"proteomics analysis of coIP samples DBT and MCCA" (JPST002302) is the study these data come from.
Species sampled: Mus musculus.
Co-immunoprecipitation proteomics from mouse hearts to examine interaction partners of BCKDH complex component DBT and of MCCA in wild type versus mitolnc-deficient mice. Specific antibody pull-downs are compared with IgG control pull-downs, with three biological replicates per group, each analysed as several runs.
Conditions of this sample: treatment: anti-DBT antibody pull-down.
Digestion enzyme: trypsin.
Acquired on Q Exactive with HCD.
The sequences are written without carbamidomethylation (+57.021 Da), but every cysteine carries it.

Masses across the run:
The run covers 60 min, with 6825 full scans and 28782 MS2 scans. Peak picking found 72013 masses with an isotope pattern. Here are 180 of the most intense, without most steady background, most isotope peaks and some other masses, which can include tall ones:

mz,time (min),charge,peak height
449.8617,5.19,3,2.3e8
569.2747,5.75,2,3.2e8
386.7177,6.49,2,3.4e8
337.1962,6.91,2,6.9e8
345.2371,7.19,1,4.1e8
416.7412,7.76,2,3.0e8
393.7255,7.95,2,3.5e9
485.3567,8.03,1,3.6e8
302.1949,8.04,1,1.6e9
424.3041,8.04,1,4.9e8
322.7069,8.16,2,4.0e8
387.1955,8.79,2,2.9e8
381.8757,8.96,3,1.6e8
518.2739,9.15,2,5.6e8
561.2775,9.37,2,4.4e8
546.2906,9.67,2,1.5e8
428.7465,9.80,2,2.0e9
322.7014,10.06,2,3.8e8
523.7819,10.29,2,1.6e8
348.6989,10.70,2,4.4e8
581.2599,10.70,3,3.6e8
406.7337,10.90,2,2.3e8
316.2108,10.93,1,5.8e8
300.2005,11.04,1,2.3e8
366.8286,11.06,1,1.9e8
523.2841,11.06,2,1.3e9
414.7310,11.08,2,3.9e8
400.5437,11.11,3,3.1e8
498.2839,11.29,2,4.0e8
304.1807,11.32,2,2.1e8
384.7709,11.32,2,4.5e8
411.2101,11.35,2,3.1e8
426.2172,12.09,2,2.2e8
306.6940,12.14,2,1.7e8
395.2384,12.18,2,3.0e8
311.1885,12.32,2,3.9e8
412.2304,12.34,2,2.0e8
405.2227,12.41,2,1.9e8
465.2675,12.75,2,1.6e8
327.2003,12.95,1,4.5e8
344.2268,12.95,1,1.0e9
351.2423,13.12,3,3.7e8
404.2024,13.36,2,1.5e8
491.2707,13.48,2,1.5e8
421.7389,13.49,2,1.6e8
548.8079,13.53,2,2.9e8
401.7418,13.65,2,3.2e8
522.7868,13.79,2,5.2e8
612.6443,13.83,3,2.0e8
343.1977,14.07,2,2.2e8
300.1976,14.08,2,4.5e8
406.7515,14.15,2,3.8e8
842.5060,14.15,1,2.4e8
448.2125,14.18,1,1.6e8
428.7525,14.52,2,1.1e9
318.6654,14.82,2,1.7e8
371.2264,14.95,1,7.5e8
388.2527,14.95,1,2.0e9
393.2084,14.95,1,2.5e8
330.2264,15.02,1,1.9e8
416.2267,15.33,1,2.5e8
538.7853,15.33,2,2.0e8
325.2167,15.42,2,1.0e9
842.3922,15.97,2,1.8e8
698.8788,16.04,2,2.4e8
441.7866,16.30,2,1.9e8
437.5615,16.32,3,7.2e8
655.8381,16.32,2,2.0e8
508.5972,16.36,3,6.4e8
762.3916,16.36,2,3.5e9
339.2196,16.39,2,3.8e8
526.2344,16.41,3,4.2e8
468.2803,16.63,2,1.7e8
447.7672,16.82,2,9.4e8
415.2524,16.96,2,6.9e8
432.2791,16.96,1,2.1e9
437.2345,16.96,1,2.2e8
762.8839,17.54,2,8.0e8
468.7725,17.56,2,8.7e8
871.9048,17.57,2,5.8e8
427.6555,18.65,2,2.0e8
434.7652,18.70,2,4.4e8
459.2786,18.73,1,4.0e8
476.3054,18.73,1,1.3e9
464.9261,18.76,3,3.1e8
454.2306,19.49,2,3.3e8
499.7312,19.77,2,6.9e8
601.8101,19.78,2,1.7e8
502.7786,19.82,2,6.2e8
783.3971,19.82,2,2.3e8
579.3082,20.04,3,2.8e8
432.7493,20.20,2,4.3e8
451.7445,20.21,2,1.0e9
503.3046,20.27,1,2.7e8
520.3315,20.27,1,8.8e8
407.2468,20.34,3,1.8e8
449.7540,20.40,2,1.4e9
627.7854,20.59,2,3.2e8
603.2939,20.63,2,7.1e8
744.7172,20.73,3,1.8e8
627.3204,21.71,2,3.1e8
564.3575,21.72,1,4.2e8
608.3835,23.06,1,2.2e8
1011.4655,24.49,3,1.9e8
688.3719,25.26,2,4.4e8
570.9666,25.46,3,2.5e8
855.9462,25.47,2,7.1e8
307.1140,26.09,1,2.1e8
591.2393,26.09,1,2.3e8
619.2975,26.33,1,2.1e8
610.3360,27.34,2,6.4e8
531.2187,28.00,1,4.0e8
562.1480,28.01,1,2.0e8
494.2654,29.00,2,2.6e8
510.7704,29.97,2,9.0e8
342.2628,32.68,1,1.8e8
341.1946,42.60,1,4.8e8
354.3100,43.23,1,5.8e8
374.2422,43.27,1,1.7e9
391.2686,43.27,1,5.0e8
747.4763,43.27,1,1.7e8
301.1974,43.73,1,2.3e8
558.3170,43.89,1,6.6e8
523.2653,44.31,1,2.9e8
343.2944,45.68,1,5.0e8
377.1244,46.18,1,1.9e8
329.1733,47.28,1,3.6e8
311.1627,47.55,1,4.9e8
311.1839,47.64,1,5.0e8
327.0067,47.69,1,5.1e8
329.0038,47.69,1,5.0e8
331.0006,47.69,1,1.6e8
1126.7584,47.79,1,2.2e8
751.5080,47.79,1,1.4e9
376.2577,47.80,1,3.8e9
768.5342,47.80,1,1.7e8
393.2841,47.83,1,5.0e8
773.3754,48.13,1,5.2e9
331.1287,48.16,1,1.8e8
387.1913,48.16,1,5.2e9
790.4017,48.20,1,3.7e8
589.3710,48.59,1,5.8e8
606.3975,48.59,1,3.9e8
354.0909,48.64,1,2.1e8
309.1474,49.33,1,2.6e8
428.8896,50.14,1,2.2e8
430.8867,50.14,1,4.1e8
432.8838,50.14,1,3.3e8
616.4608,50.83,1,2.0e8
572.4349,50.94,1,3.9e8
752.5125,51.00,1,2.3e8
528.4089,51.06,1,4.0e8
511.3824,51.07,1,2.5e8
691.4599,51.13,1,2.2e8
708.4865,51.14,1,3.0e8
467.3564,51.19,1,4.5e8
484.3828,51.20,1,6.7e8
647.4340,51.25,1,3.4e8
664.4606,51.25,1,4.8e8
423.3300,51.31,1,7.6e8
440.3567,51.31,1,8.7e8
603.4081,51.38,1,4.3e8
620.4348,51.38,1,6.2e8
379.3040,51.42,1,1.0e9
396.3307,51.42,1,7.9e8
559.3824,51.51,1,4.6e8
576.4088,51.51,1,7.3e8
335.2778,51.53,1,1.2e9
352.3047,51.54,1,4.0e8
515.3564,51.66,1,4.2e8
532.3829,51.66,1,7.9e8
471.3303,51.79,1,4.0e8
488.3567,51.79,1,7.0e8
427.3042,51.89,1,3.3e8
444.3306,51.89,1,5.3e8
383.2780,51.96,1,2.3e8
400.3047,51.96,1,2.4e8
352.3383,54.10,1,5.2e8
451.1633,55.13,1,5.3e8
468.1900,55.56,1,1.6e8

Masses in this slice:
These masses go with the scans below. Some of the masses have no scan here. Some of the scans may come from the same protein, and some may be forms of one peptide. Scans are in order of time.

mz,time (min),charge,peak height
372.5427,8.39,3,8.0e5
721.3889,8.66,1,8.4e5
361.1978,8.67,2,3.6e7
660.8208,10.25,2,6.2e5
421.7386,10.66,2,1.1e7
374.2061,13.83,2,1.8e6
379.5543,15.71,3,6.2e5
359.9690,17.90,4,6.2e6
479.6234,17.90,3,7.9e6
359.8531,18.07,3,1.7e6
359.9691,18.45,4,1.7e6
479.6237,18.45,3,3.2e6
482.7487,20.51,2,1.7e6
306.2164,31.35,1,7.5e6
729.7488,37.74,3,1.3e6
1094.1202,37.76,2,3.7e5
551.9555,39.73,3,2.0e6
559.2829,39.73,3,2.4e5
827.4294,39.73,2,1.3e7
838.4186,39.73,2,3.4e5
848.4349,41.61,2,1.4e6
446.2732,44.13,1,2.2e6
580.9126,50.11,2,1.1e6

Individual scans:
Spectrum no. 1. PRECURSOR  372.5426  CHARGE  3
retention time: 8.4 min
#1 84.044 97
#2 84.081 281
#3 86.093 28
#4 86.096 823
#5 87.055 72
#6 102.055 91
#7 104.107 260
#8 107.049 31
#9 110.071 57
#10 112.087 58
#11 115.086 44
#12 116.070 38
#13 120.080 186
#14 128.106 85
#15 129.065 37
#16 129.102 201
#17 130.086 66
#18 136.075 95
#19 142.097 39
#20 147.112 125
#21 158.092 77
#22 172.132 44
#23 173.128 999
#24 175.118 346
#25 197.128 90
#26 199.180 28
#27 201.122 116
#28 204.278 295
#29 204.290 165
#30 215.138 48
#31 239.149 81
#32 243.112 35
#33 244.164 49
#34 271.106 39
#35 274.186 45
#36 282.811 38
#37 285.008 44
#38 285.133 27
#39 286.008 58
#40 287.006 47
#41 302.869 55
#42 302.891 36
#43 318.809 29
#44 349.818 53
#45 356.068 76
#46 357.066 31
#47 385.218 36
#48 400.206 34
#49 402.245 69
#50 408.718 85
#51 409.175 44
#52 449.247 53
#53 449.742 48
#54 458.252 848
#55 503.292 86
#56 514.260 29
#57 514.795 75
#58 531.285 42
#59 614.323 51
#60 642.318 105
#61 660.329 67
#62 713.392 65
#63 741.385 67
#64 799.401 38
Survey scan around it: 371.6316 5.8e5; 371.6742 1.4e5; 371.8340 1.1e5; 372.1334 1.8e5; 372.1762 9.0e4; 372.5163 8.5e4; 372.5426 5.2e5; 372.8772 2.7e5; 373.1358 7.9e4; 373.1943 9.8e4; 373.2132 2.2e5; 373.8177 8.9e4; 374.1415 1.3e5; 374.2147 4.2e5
Proposed sequence: SIVREEGAVR (prob. 99%)
Assignments: 173.128 = a2, 458.252 = y8++, 86.096 = imm L/I, 175.118 = y1, 201.122 = b2, 642.318 = y6-H2O, 84.044 = imm E-H2O, 102.055 = imm E, 408.718 = y7++, 158.092 = y1-NH3, 514.795 = y9++, 402.245 = y4, 660.329 = y6, 112.087 = imm R-NH3, 449.247 = y8-H2O++, 449.742 = y8-NH3++, 274.186 = y2, 531.285 = y5, 799.401 = y7-NH3, 129.065 = internal-GA, 385.218 = y4-NH3, 400.206 = y7-NH3++, 514.260 = y5-NH3

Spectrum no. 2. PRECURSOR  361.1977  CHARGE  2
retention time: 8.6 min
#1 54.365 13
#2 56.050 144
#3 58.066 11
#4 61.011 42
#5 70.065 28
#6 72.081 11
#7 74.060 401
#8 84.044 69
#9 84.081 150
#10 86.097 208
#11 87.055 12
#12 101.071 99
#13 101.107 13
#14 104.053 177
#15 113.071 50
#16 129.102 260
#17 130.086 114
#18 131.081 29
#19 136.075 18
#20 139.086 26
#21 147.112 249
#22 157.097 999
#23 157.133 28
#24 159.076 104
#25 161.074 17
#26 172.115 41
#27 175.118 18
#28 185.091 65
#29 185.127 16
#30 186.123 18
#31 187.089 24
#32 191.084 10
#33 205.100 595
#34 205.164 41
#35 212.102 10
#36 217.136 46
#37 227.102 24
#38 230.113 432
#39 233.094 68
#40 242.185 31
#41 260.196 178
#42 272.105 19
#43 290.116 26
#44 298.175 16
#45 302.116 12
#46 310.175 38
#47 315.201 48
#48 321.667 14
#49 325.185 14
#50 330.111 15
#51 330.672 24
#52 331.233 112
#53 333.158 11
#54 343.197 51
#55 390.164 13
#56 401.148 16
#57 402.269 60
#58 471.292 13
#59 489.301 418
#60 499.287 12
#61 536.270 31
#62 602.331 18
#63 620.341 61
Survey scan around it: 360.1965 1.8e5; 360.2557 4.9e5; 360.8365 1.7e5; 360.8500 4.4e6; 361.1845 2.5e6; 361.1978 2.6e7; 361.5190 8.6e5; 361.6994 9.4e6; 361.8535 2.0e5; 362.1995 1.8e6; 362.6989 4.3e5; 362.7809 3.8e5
Proposed sequence: TMSAALK (prob. 99%)
Assignments: 205.100 = a2, 230.113 = internal-SAA, 489.301 = y5, 74.060 = a1, 129.102 = y1-H2O, 147.112 = y1, 86.097 = imm L/I, 260.196 = y2, 104.053 = imm M, 84.081 = imm K-NH3, 130.086 = y1-NH3, 331.233 = y3, 159.076 = internal-SA, 233.094 = b2, 620.341 = y6, 402.269 = y4, 343.197 = internal-SAAL, 242.185 = y2-H2O, 131.081 = internal-SA-CO, 157.133 = internal-AL-CO, 290.116 = internal-MSA, 272.105 = internal-MSA-H2O, 602.331 = y6-H2O, 185.127 = internal-AL, 101.107 = imm K, 471.292 = y5-H2O, 302.116 = b3-H2O, 212.102 = internal-SAA-H2O

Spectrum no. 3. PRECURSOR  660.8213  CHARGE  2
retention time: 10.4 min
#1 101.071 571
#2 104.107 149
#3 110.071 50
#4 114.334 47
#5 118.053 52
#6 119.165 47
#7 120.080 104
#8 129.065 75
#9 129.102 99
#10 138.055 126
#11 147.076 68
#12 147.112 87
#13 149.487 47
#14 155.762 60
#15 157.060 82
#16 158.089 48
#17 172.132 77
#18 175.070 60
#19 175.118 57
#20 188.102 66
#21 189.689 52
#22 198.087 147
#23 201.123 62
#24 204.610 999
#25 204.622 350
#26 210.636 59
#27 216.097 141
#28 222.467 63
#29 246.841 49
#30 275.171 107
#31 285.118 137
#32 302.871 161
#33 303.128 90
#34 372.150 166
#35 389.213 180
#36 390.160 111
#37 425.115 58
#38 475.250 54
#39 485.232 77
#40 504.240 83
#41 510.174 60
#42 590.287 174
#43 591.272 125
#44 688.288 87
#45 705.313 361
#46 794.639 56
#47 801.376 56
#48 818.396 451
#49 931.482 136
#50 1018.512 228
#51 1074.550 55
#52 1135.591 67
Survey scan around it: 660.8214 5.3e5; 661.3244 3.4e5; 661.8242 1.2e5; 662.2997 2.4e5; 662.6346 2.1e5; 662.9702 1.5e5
Proposed sequence: SSQSLLNSS[Formyl]NQK (prob. 85%) or SSQSLLNS[Formyl]SNQK (prob. 5%)
The doubt is over which residue is modified.
Assignments (best match): 101.071 = imm Q, 818.396 = y7, 705.313 = y6, 1018.512 = y9, 389.213 = y3, 372.150 = b4-H2O, 285.118 = b3-H2O, 931.482 = y8, 591.272 = y5, 390.160 = b4, 275.171 = y2, 129.102 = y1-H2O, 303.128 = b3, 688.288 = y6-NH3, 147.112 = y1, 504.240 = y4, 157.060 = b2-H2O, 485.232 = b5-H2O, 147.076 = a2, 175.070 = b2, 801.376 = y7-NH3

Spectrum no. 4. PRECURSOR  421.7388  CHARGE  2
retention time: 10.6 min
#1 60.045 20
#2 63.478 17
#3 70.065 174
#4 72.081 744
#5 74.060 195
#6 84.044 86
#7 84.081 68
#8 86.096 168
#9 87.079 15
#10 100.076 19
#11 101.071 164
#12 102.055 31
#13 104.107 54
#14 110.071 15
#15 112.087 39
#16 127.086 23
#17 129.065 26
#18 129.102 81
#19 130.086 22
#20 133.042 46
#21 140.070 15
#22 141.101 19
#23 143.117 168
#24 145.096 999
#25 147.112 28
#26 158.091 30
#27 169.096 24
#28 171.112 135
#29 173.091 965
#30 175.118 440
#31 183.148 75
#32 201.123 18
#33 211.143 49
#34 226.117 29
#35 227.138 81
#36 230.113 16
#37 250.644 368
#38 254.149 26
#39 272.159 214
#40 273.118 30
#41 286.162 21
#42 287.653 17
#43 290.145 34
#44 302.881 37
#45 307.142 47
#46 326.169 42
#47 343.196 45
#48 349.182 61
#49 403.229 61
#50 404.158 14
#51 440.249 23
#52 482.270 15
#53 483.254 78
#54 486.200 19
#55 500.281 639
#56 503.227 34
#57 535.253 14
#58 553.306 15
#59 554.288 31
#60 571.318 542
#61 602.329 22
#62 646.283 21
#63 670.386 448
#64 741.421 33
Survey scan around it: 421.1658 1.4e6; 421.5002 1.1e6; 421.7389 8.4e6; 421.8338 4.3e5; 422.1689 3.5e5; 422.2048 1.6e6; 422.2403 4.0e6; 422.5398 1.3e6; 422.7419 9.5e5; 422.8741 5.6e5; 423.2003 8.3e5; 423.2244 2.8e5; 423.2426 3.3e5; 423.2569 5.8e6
Proposed sequence: TAVAPLDR (prob. 99%)
Assignments: 145.096 = a2, 173.091 = b2, 72.081 = imm V, 500.281 = y4, 571.318 = y5, 670.386 = y6, 175.118 = y1, 250.644 = y4++, 272.159 = b3, 74.060 = a1, 70.065 = imm P, 86.096 = imm L/I, 143.117 = internal-AV-CO, 171.112 = internal-AV, 483.254 = y4-NH3, 183.148 = internal-PL-CO, 403.229 = y3, 211.143 = internal-PL, 343.196 = b4, 326.169 = internal-PLD, 112.087 = imm R-NH3, 290.145 = y2, 741.421 = y7, 554.288 = y5-NH3, 158.091 = y1-NH3, 273.118 = y2-NH3, 254.149 = b3-H2O, 169.096 = internal-AP, 440.249 = b5, 286.162 = y5++, 141.101 = internal-AP-CO, 553.306 = y5-H2O, 482.270 = y4-H2O

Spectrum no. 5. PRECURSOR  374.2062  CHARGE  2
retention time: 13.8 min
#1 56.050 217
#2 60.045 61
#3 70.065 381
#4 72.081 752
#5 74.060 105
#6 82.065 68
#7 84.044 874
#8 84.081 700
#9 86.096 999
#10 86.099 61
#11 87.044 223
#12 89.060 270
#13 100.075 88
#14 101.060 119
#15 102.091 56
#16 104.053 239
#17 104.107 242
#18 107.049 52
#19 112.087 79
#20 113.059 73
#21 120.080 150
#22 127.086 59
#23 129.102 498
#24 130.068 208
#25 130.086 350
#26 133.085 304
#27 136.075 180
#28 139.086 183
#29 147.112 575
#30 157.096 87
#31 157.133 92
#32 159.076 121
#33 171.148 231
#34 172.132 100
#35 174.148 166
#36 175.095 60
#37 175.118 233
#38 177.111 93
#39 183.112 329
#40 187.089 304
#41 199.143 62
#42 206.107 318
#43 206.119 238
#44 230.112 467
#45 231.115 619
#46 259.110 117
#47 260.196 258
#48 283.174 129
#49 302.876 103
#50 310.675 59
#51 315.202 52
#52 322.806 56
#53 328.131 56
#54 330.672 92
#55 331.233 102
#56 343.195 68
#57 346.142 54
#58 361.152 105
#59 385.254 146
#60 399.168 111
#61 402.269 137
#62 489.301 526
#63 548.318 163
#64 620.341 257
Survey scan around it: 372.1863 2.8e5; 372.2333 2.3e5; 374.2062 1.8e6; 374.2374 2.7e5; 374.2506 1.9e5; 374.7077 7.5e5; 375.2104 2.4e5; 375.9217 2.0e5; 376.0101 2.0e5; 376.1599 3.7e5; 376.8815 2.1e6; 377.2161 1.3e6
Against scan 2, the neutral mass is about 26.02 Da heavier. Recurring here: scan 2's y1, y2, y3, y4, y5 and y6. Moved by the same mass: scan 2's b2 to 259.110.
Proposed sequence: [Delta:H(2)C(2)]-TMSAALK (prob. 85%)
Assignments: 86.096 = imm L/I, 84.081 = imm K-NH3, 231.115 = a2, 147.112 = y1, 489.301 = y5, 129.102 = y1-H2O, 230.112 = internal-SAA, 130.086 = y1-NH3, 260.196 = y2, 620.341 = y6, 104.053 = imm M, 402.269 = y4, 259.110 = b2, 399.168 = b4-H2O, 361.152 = internal-MSAA, 74.060 = imm T, 331.233 = y3, 100.075 = a1, 343.195 = internal-SAAL, 60.045 = imm S, 310.675 = y6++, 328.131 = b3-H2O, 346.142 = b3

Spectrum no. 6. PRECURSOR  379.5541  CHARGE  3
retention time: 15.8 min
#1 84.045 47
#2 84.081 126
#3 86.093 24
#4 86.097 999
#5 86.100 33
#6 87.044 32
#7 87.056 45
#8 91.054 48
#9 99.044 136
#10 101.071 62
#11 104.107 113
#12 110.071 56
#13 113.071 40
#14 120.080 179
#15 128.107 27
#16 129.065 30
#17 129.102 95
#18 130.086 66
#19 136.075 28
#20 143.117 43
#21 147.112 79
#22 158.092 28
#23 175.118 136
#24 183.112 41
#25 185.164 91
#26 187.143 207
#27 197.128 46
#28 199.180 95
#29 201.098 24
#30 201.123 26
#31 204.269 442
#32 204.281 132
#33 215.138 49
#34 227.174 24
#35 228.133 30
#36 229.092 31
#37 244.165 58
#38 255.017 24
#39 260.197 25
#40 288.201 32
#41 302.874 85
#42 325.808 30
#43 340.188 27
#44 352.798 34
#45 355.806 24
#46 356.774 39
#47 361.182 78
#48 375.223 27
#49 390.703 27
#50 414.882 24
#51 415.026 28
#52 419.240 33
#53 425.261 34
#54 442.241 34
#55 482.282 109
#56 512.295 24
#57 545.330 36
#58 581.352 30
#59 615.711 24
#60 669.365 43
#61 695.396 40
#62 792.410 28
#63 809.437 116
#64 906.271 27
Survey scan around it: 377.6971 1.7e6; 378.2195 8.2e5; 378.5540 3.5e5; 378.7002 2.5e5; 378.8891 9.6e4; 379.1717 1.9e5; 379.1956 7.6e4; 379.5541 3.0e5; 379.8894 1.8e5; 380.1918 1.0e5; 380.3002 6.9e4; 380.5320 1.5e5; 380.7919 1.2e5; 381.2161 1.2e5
Proposed sequence: ITLNNVGHLR (prob. 99%)
Assignments: 86.097 = imm L/I, 187.143 = a2, 175.118 = y1, 809.437 = y7, 482.282 = y4, 110.071 = imm H, 215.138 = b2, 197.128 = b2-H2O, 87.056 = imm N, 695.396 = y6, 425.261 = y3, 288.201 = y2, 581.352 = y5, 158.092 = y1-NH3, 792.410 = y7-NH3

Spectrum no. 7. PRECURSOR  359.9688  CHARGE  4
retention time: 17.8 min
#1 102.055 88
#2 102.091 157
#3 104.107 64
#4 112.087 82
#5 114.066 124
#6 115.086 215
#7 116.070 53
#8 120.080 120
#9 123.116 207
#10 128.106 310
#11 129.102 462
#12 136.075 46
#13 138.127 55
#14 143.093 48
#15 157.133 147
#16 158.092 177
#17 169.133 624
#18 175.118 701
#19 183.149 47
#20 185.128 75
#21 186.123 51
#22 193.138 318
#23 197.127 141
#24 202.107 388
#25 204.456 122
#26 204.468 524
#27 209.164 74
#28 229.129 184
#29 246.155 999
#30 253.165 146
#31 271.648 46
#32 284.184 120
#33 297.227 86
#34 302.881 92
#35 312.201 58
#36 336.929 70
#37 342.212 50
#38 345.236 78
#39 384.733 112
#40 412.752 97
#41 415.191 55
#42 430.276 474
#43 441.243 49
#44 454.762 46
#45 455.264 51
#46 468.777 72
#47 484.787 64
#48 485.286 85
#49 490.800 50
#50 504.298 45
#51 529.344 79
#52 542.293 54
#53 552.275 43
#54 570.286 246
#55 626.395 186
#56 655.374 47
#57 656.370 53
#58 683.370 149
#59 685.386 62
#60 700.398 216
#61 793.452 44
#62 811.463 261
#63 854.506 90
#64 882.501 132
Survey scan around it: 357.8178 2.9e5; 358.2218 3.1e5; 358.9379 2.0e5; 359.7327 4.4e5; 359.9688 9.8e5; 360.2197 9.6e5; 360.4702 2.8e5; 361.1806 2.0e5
Proposed sequence: [Acetyl]-LREELKPVALAR (prob. 85%)
Assignments: 246.155 = y2, 175.118 = y1, 169.133 = internal-PV-CO, 430.276 = y4, 128.106 = a1, 811.463 = b6, 570.286 = b4, 626.395 = y6, 229.129 = y2-NH3, 158.092 = y1-NH3, 683.370 = b5, 157.133 = internal-AL-CO, 197.127 = internal-PV, 102.055 = imm E, 112.087 = imm R-NH3, 529.344 = y5, 185.128 = internal-AL, 312.201 = b2, 415.191 = internal-REE, 542.293 = a4, 455.264 = b7++ 13C, 342.212 = y3-NH3, 441.243 = b3, 655.374 = a5, 454.762 = b7++, 504.298 = b8++, 793.452 = b6-H2O, 552.275 = b4-H2O

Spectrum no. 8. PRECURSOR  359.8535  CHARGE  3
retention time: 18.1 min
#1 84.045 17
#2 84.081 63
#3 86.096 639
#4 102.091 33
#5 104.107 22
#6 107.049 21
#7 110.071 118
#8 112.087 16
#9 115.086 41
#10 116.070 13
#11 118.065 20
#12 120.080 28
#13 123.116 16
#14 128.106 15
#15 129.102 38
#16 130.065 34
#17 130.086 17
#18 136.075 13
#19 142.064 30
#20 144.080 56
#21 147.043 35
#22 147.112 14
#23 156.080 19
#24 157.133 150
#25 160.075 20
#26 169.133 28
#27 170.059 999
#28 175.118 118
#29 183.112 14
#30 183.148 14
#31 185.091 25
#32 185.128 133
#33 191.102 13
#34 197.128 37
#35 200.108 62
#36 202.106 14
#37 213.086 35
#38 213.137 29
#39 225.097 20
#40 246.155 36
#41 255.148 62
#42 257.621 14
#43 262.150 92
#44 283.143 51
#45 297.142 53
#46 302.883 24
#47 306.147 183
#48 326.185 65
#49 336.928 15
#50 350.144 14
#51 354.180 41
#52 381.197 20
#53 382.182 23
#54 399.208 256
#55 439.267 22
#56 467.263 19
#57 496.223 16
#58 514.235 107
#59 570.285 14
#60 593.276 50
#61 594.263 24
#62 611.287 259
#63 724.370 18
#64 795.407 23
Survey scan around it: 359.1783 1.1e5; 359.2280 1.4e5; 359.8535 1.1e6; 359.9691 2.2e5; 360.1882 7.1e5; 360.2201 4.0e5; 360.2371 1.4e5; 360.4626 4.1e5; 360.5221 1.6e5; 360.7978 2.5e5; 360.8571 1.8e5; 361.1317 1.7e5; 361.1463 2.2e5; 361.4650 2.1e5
Proposed sequence: [Delta:H(2)C(2)]-GIRNPDHSR (prob. 90%)
Assignments: 86.096 = imm L/I, 611.287 = y5, 399.208 = y3, 306.147 = y5++, 175.118 = y1, 110.071 = imm H, 514.235 = y4, 262.150 = y2, 200.108 = y3++, 297.142 = y5-H2O++, 593.276 = y5-H2O, 354.180 = p-NH3+++, 197.128 = b2, 213.086 = internal-PD, 169.133 = a2, 185.091 = internal-PD-CO, 594.263 = y5-NH3, 382.182 = y3-NH3, 381.197 = y3-H2O, 225.097 = internal-HS, 84.045 = b1, 112.087 = imm R-NH3, 496.223 = y4-H2O, 257.621 = y4++, 350.144 = internal-PDH, 191.102 = y3-H2O++

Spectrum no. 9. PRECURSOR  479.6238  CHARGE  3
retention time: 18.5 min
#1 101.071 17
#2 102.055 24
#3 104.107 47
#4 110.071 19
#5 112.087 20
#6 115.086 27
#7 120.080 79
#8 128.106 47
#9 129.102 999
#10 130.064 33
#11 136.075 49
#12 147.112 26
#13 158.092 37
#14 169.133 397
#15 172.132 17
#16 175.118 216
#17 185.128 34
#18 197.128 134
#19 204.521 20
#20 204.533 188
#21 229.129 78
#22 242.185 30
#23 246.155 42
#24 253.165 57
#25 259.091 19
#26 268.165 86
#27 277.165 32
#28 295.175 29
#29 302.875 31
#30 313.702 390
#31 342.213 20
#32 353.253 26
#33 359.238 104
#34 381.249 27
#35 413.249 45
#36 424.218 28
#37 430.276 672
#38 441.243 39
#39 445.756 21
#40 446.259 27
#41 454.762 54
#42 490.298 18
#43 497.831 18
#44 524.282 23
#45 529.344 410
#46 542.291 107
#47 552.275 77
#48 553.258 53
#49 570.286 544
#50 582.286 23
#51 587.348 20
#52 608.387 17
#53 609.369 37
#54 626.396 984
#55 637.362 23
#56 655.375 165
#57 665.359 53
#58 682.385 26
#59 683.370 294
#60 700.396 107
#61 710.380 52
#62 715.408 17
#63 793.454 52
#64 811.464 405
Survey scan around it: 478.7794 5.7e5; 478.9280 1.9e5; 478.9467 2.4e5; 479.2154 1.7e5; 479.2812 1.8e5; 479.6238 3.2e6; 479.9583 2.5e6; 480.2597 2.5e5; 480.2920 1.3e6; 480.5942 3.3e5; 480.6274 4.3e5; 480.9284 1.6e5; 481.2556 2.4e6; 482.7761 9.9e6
Same neutral mass as scan 7, in a different charge state. Recurring here: that scan's b5, b6, b7++, y1, y2, y4, y5 and y6.
Proposed sequence: [Acetyl]-LREELKPVALAR (prob. 90%)
Assignments: 626.396 = y6, 430.276 = y4, 570.286 = b4, 529.344 = y5, 811.464 = b6, 169.133 = internal-PV-CO, 313.702 = y6++, 683.370 = b5, 175.118 = y1, 655.375 = a5, 197.128 = internal-PV, 542.291 = a4, 359.238 = y3, 268.165 = internal-PVA, 229.129 = y2-NH3, 552.275 = b4-H2O, 454.762 = b7++, 665.359 = b5-H2O, 553.258 = b4-NH3, 793.454 = b6-H2O, 128.106 = a1, 413.249 = a3, 246.155 = y2, 441.243 = b3, 609.369 = y6-NH3, 158.092 = y1-NH3, 185.128 = internal-AL, 242.185 = internal-LK, 295.175 = b2-NH3, 424.218 = b3-NH3, 381.249 = internal-PVAL, 102.055 = imm E, 445.756 = b7-H2O++, 587.348 = b10-H2O++, 112.087 = imm R-NH3, 342.213 = y3-NH3, 259.091 = internal-EE, 490.298 = y9-NH3++

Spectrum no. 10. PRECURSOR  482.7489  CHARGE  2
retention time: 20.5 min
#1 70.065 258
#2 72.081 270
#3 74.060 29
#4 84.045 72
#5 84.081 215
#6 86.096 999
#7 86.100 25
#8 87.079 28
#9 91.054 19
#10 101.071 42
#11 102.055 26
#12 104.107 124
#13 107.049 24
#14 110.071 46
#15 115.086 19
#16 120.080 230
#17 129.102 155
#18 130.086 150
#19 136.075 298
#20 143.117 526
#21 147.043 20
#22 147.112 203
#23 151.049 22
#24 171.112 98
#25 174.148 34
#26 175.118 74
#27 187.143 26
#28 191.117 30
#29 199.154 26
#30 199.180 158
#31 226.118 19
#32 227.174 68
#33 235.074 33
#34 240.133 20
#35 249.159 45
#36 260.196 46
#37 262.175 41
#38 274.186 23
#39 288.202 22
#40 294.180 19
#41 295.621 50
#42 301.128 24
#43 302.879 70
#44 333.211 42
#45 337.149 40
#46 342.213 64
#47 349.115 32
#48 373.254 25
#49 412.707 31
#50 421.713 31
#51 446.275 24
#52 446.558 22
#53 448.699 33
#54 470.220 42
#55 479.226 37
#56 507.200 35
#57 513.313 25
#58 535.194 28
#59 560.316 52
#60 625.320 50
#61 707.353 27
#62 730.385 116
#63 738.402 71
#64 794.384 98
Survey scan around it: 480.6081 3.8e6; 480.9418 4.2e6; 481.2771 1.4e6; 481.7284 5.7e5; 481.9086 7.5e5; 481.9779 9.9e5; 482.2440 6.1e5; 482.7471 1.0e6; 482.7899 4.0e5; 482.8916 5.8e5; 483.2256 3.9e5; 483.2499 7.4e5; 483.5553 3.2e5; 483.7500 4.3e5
Proposed sequence: GLSM[Oxidation]NWLK (prob. 99%)
Assignments: 86.096 = imm L/I, 143.117 = a2, 84.081 = imm K-NH3, 147.112 = y1, 129.102 = y1-H2O, 130.086 = y1-NH3, 730.385 = y6-CH4SO, 794.384 = y6, 171.112 = b2, 560.316 = y4, 260.196 = y2, 349.115 = internal-SM[Oxidation]N, 535.194 = internal-SM[Oxidation]NW, 707.353 = y5, 446.275 = y3, 240.133 = b3-H2O

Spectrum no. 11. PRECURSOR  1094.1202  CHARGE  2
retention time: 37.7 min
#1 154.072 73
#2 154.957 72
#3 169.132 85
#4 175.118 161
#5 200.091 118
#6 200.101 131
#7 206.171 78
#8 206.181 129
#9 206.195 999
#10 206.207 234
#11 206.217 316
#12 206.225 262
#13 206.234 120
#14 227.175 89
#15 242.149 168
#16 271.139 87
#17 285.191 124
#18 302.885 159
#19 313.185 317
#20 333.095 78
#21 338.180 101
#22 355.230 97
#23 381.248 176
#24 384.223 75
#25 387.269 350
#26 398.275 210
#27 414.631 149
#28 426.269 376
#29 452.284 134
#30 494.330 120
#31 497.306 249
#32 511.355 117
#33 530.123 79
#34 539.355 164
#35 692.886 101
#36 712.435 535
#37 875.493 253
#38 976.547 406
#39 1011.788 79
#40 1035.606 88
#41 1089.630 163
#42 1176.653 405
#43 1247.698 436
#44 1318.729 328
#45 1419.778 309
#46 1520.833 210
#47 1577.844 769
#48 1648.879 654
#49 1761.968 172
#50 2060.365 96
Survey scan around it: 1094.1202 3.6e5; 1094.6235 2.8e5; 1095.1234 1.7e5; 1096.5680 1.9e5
Proposed sequence: LLAGALAGTTAASLTYPLDLVR (prob. 99%)
Assignments: 1577.844 = y15, 1648.879 = y16, 712.435 = y6, 1247.698 = y11, 976.547 = y8, 1176.653 = y10, 426.269 = b5, 387.269 = y3, 1318.729 = y12, 313.185 = internal-LAGA, 1419.778 = y13, 875.493 = y7, 398.275 = a5, 1520.833 = y14, 1761.968 = y17, 242.149 = internal-LAG, 539.355 = b6, 1089.630 = y9, 175.118 = y1, 200.101 = internal-AGA, 511.355 = a6, 355.230 = b4, 227.175 = b2

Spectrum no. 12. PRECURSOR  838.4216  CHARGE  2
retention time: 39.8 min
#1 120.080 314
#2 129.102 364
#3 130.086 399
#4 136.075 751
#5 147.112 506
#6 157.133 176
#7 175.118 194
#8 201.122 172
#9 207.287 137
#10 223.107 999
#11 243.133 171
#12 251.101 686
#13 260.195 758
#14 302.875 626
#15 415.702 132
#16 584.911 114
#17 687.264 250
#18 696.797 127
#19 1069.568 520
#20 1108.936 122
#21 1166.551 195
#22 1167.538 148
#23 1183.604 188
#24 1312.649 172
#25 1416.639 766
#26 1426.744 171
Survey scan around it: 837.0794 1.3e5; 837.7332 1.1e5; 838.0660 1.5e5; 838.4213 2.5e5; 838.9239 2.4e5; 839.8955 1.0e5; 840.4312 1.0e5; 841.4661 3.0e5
Proposed sequence: SYLENPAFMLLDLK with a sodium ion in place of a proton (+21.982 Da) (unlocalised) (prob. 90%)
Assignments: 223.107 = a2, 1416.639 = b12, 260.195 = y2, 136.075 = imm Y, 251.101 = b2, 1069.568 = y9, 147.112 = y1, 130.086 = y1-NH3, 129.102 = y1-H2O, 120.080 = imm F, 1166.551 = b10, 1183.604 = y10, 1312.649 = y11, 243.133 = internal-LE

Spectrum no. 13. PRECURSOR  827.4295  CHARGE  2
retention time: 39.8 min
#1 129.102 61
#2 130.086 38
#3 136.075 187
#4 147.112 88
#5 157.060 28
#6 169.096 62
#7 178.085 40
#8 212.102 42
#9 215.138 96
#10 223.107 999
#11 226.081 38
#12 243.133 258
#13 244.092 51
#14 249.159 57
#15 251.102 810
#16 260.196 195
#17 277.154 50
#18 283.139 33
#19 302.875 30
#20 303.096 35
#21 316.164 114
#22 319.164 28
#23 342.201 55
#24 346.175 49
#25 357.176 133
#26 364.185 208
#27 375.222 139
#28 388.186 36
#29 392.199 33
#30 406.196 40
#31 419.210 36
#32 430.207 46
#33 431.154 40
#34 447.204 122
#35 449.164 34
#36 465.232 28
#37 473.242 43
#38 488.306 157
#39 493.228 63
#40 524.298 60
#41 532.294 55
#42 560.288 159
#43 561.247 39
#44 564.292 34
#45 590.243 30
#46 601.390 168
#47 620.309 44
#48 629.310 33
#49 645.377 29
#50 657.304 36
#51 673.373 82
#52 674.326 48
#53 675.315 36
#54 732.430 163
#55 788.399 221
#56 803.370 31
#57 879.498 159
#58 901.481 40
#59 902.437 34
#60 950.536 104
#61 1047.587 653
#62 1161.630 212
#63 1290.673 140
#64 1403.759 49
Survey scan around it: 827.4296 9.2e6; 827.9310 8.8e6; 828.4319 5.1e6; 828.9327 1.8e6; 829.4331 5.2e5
Compared with scan 12, this peptide measures about 21.98 Da lighter. Shared peaks include scan 12's b2, y1 and y2. Moved by the same mass: scan 12's y9 to 1047.587, y10 to 1161.630, y11 to 1290.673.
Proposed sequence: SYLENPAFMLLDLK (prob. 99%)
Assignments: 223.107 = a2, 251.102 = b2, 1047.587 = y9, 243.133 = internal-LE, 1161.630 = y10, 364.185 = b3, 260.196 = y2, 136.075 = imm Y, 601.390 = y5, 732.430 = y6, 879.498 = y7, 560.288 = internal-PAFML, 488.306 = y4, 1290.673 = y11, 375.222 = y3, 357.176 = internal-LEN, 447.204 = internal-PAFM, 316.164 = internal-PAF, 950.536 = y8, 215.138 = internal-LE-CO, 147.112 = y1, 673.373 = internal-PAFMLL, 493.228 = b4, 169.096 = internal-PA, 129.102 = y1-H2O, 524.298 = y9++, 249.159 = internal-YL-CO, 342.201 = internal-LLD, 244.092 = internal-EN, 277.154 = internal-YL, 346.175 = b3-H2O, 1403.759 = y12, 430.207 = internal-NPAF, 473.242 = internal-MLLD, 212.102 = internal-NP, 406.196 = internal-YLE, 226.081 = internal-EN-H2O, 130.086 = y1-NH3, 388.186 = internal-YLE-H2O, 392.199 = internal-FML, 283.139 = internal-NPA, 590.243 = b5-NH3, 465.232 = a4

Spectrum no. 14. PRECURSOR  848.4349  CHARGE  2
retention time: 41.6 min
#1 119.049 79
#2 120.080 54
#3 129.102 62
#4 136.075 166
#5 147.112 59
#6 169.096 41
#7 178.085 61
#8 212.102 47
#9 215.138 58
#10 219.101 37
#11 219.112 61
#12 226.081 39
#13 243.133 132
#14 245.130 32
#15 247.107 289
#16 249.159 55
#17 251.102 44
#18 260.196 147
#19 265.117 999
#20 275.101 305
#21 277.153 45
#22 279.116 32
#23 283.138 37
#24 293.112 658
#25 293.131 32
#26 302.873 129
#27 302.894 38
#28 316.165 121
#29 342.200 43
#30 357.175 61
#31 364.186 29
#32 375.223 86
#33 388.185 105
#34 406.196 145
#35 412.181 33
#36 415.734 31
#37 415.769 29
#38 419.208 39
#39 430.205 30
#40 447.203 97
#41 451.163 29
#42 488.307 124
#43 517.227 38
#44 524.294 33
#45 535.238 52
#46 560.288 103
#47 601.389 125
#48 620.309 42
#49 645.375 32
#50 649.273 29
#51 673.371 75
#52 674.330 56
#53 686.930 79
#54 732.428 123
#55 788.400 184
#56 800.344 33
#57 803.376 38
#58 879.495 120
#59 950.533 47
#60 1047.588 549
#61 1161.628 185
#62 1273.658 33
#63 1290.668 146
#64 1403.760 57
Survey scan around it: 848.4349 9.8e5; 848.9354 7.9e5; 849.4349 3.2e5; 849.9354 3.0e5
Relative to scan 13, this peptide measures about 42.01 Da heavier. The peaks in common include that scan's y6, y7, y8, y9, y9++, y10, y11 and y12. Moved by the same mass: that scan's b2 to 293.112, b3 to 406.196, b4 to 535.238.
Proposed sequence: [Acetyl]-SYLENPAFMLLDLK (prob. 75%)
Assignments: 265.117 = a2, 293.112 = b2, 1047.588 = y9, 275.101 = b2-H2O, 1161.628 = y10, 136.075 = imm Y, 260.196 = y2, 1290.668 = y11, 406.196 = b3, 243.133 = internal-LE, 601.389 = y5, 488.307 = y4, 732.428 = y6, 316.165 = internal-PAF, 879.495 = y7, 388.185 = b3-H2O, 560.288 = internal-PAFML, 447.203 = internal-PAFM, 375.223 = y3, 673.371 = internal-PAFMLL, 129.102 = y1-H2O, 219.112 = internal-AF, 357.175 = internal-LEN, 147.112 = y1, 215.138 = internal-LE-CO, 1403.760 = y12, 249.159 = internal-YL-CO, 120.080 = imm F, 535.238 = b4, 950.533 = y8, 212.102 = internal-NP, 277.153 = internal-YL, 342.200 = internal-LLD, 169.096 = internal-PA, 517.227 = b4-H2O, 283.138 = internal-NPA, 800.344 = b7-NH3, 412.181 = internal-ENPA, 524.294 = y9++, 279.116 = internal-FM, 245.130 = internal-ML, 430.205 = internal-NPAF, 649.273 = b5

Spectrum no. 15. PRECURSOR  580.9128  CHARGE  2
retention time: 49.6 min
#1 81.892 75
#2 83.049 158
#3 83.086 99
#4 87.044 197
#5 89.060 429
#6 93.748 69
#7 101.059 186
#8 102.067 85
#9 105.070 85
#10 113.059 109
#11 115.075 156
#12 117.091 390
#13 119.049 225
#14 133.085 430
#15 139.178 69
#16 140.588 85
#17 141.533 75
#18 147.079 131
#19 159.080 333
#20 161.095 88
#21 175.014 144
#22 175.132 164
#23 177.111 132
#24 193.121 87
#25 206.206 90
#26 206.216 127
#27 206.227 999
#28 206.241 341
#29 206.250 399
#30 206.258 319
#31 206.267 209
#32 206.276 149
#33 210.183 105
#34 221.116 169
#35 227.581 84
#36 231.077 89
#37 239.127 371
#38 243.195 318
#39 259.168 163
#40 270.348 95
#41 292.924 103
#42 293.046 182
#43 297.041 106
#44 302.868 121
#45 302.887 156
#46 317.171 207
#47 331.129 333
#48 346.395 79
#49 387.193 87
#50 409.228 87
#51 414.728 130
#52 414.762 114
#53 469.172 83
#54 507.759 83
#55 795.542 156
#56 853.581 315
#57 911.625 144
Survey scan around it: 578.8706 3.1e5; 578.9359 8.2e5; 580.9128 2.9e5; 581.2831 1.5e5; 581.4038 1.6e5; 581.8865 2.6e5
Proposed sequence: no peptide assigned

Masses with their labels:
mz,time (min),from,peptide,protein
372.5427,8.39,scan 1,SIVREEGAVR,Slc25a42
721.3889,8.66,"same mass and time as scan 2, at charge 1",TMSAALK,Dbt
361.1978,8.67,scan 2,TMSAALK,Dbt
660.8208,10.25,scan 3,SSQSLLNSS[Formyl]NQK (site uncertain),B cell antigen receptor (A2N1N1)
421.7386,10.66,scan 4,TAVAPLDR,Slc25a42
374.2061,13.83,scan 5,[Delta:H(2)C(2)]-TMSAALK,Dbt
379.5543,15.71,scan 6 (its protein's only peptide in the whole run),ITLNNVGHLR,Gpsm1 (rests on one peptide)
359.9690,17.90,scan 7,[Acetyl]-LREELKPVALAR,Dbt
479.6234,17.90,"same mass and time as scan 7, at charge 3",[Acetyl]-LREELKPVALAR,Dbt
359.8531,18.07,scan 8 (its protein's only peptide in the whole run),[Delta:H(2)C(2)]-GIRNPDHSR,Pias2 (or a close relative) (rests on one peptide)
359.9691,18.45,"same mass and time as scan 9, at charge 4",[Acetyl]-LREELKPVALAR,Dbt
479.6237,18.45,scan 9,[Acetyl]-LREELKPVALAR,Dbt
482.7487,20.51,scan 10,GLSM[Oxidation]NWLK,Slc25a42
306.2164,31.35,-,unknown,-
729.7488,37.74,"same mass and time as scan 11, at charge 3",LLAGALAGTTAASLTYPLDLVR,Slc25a42
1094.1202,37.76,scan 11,LLAGALAGTTAASLTYPLDLVR,Slc25a42
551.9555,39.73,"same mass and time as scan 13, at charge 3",SYLENPAFMLLDLK,Dbt
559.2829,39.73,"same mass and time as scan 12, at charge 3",SYLENPAFMLLDLK with a sodium ion in place of a proton (+21.982 Da) (unlocalised),Dbt
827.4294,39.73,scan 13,SYLENPAFMLLDLK,Dbt
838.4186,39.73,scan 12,SYLENPAFMLLDLK with a sodium ion in place of a proton (+21.982 Da) (unlocalised),Dbt
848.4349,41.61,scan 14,[Acetyl]-SYLENPAFMLLDLK (uncertain),"Dbt, if the peptide is right"
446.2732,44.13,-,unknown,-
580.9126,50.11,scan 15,unknown,-

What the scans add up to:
- Scans 1, 4, 10 and 11: 4 peptides of Mitochondrial coenzyme A transporter SLC25A42 (Slc25a42, Q8R0Y8). These scans cover residues 49-56, 135-156, 273-282 and 287-294 of its 318 residues.
- Scans 2, 5, 7, 9, 12 and 13: 3 peptides of Lipoamide acyltransferase component of branched-chain alpha-keto acid dehydrogenase complex, mitochondrial (Dbt, P53395). These scans cover residues 266-272, 290-301 and 469-482 of its 482 residues. Scan 14 may belong here too.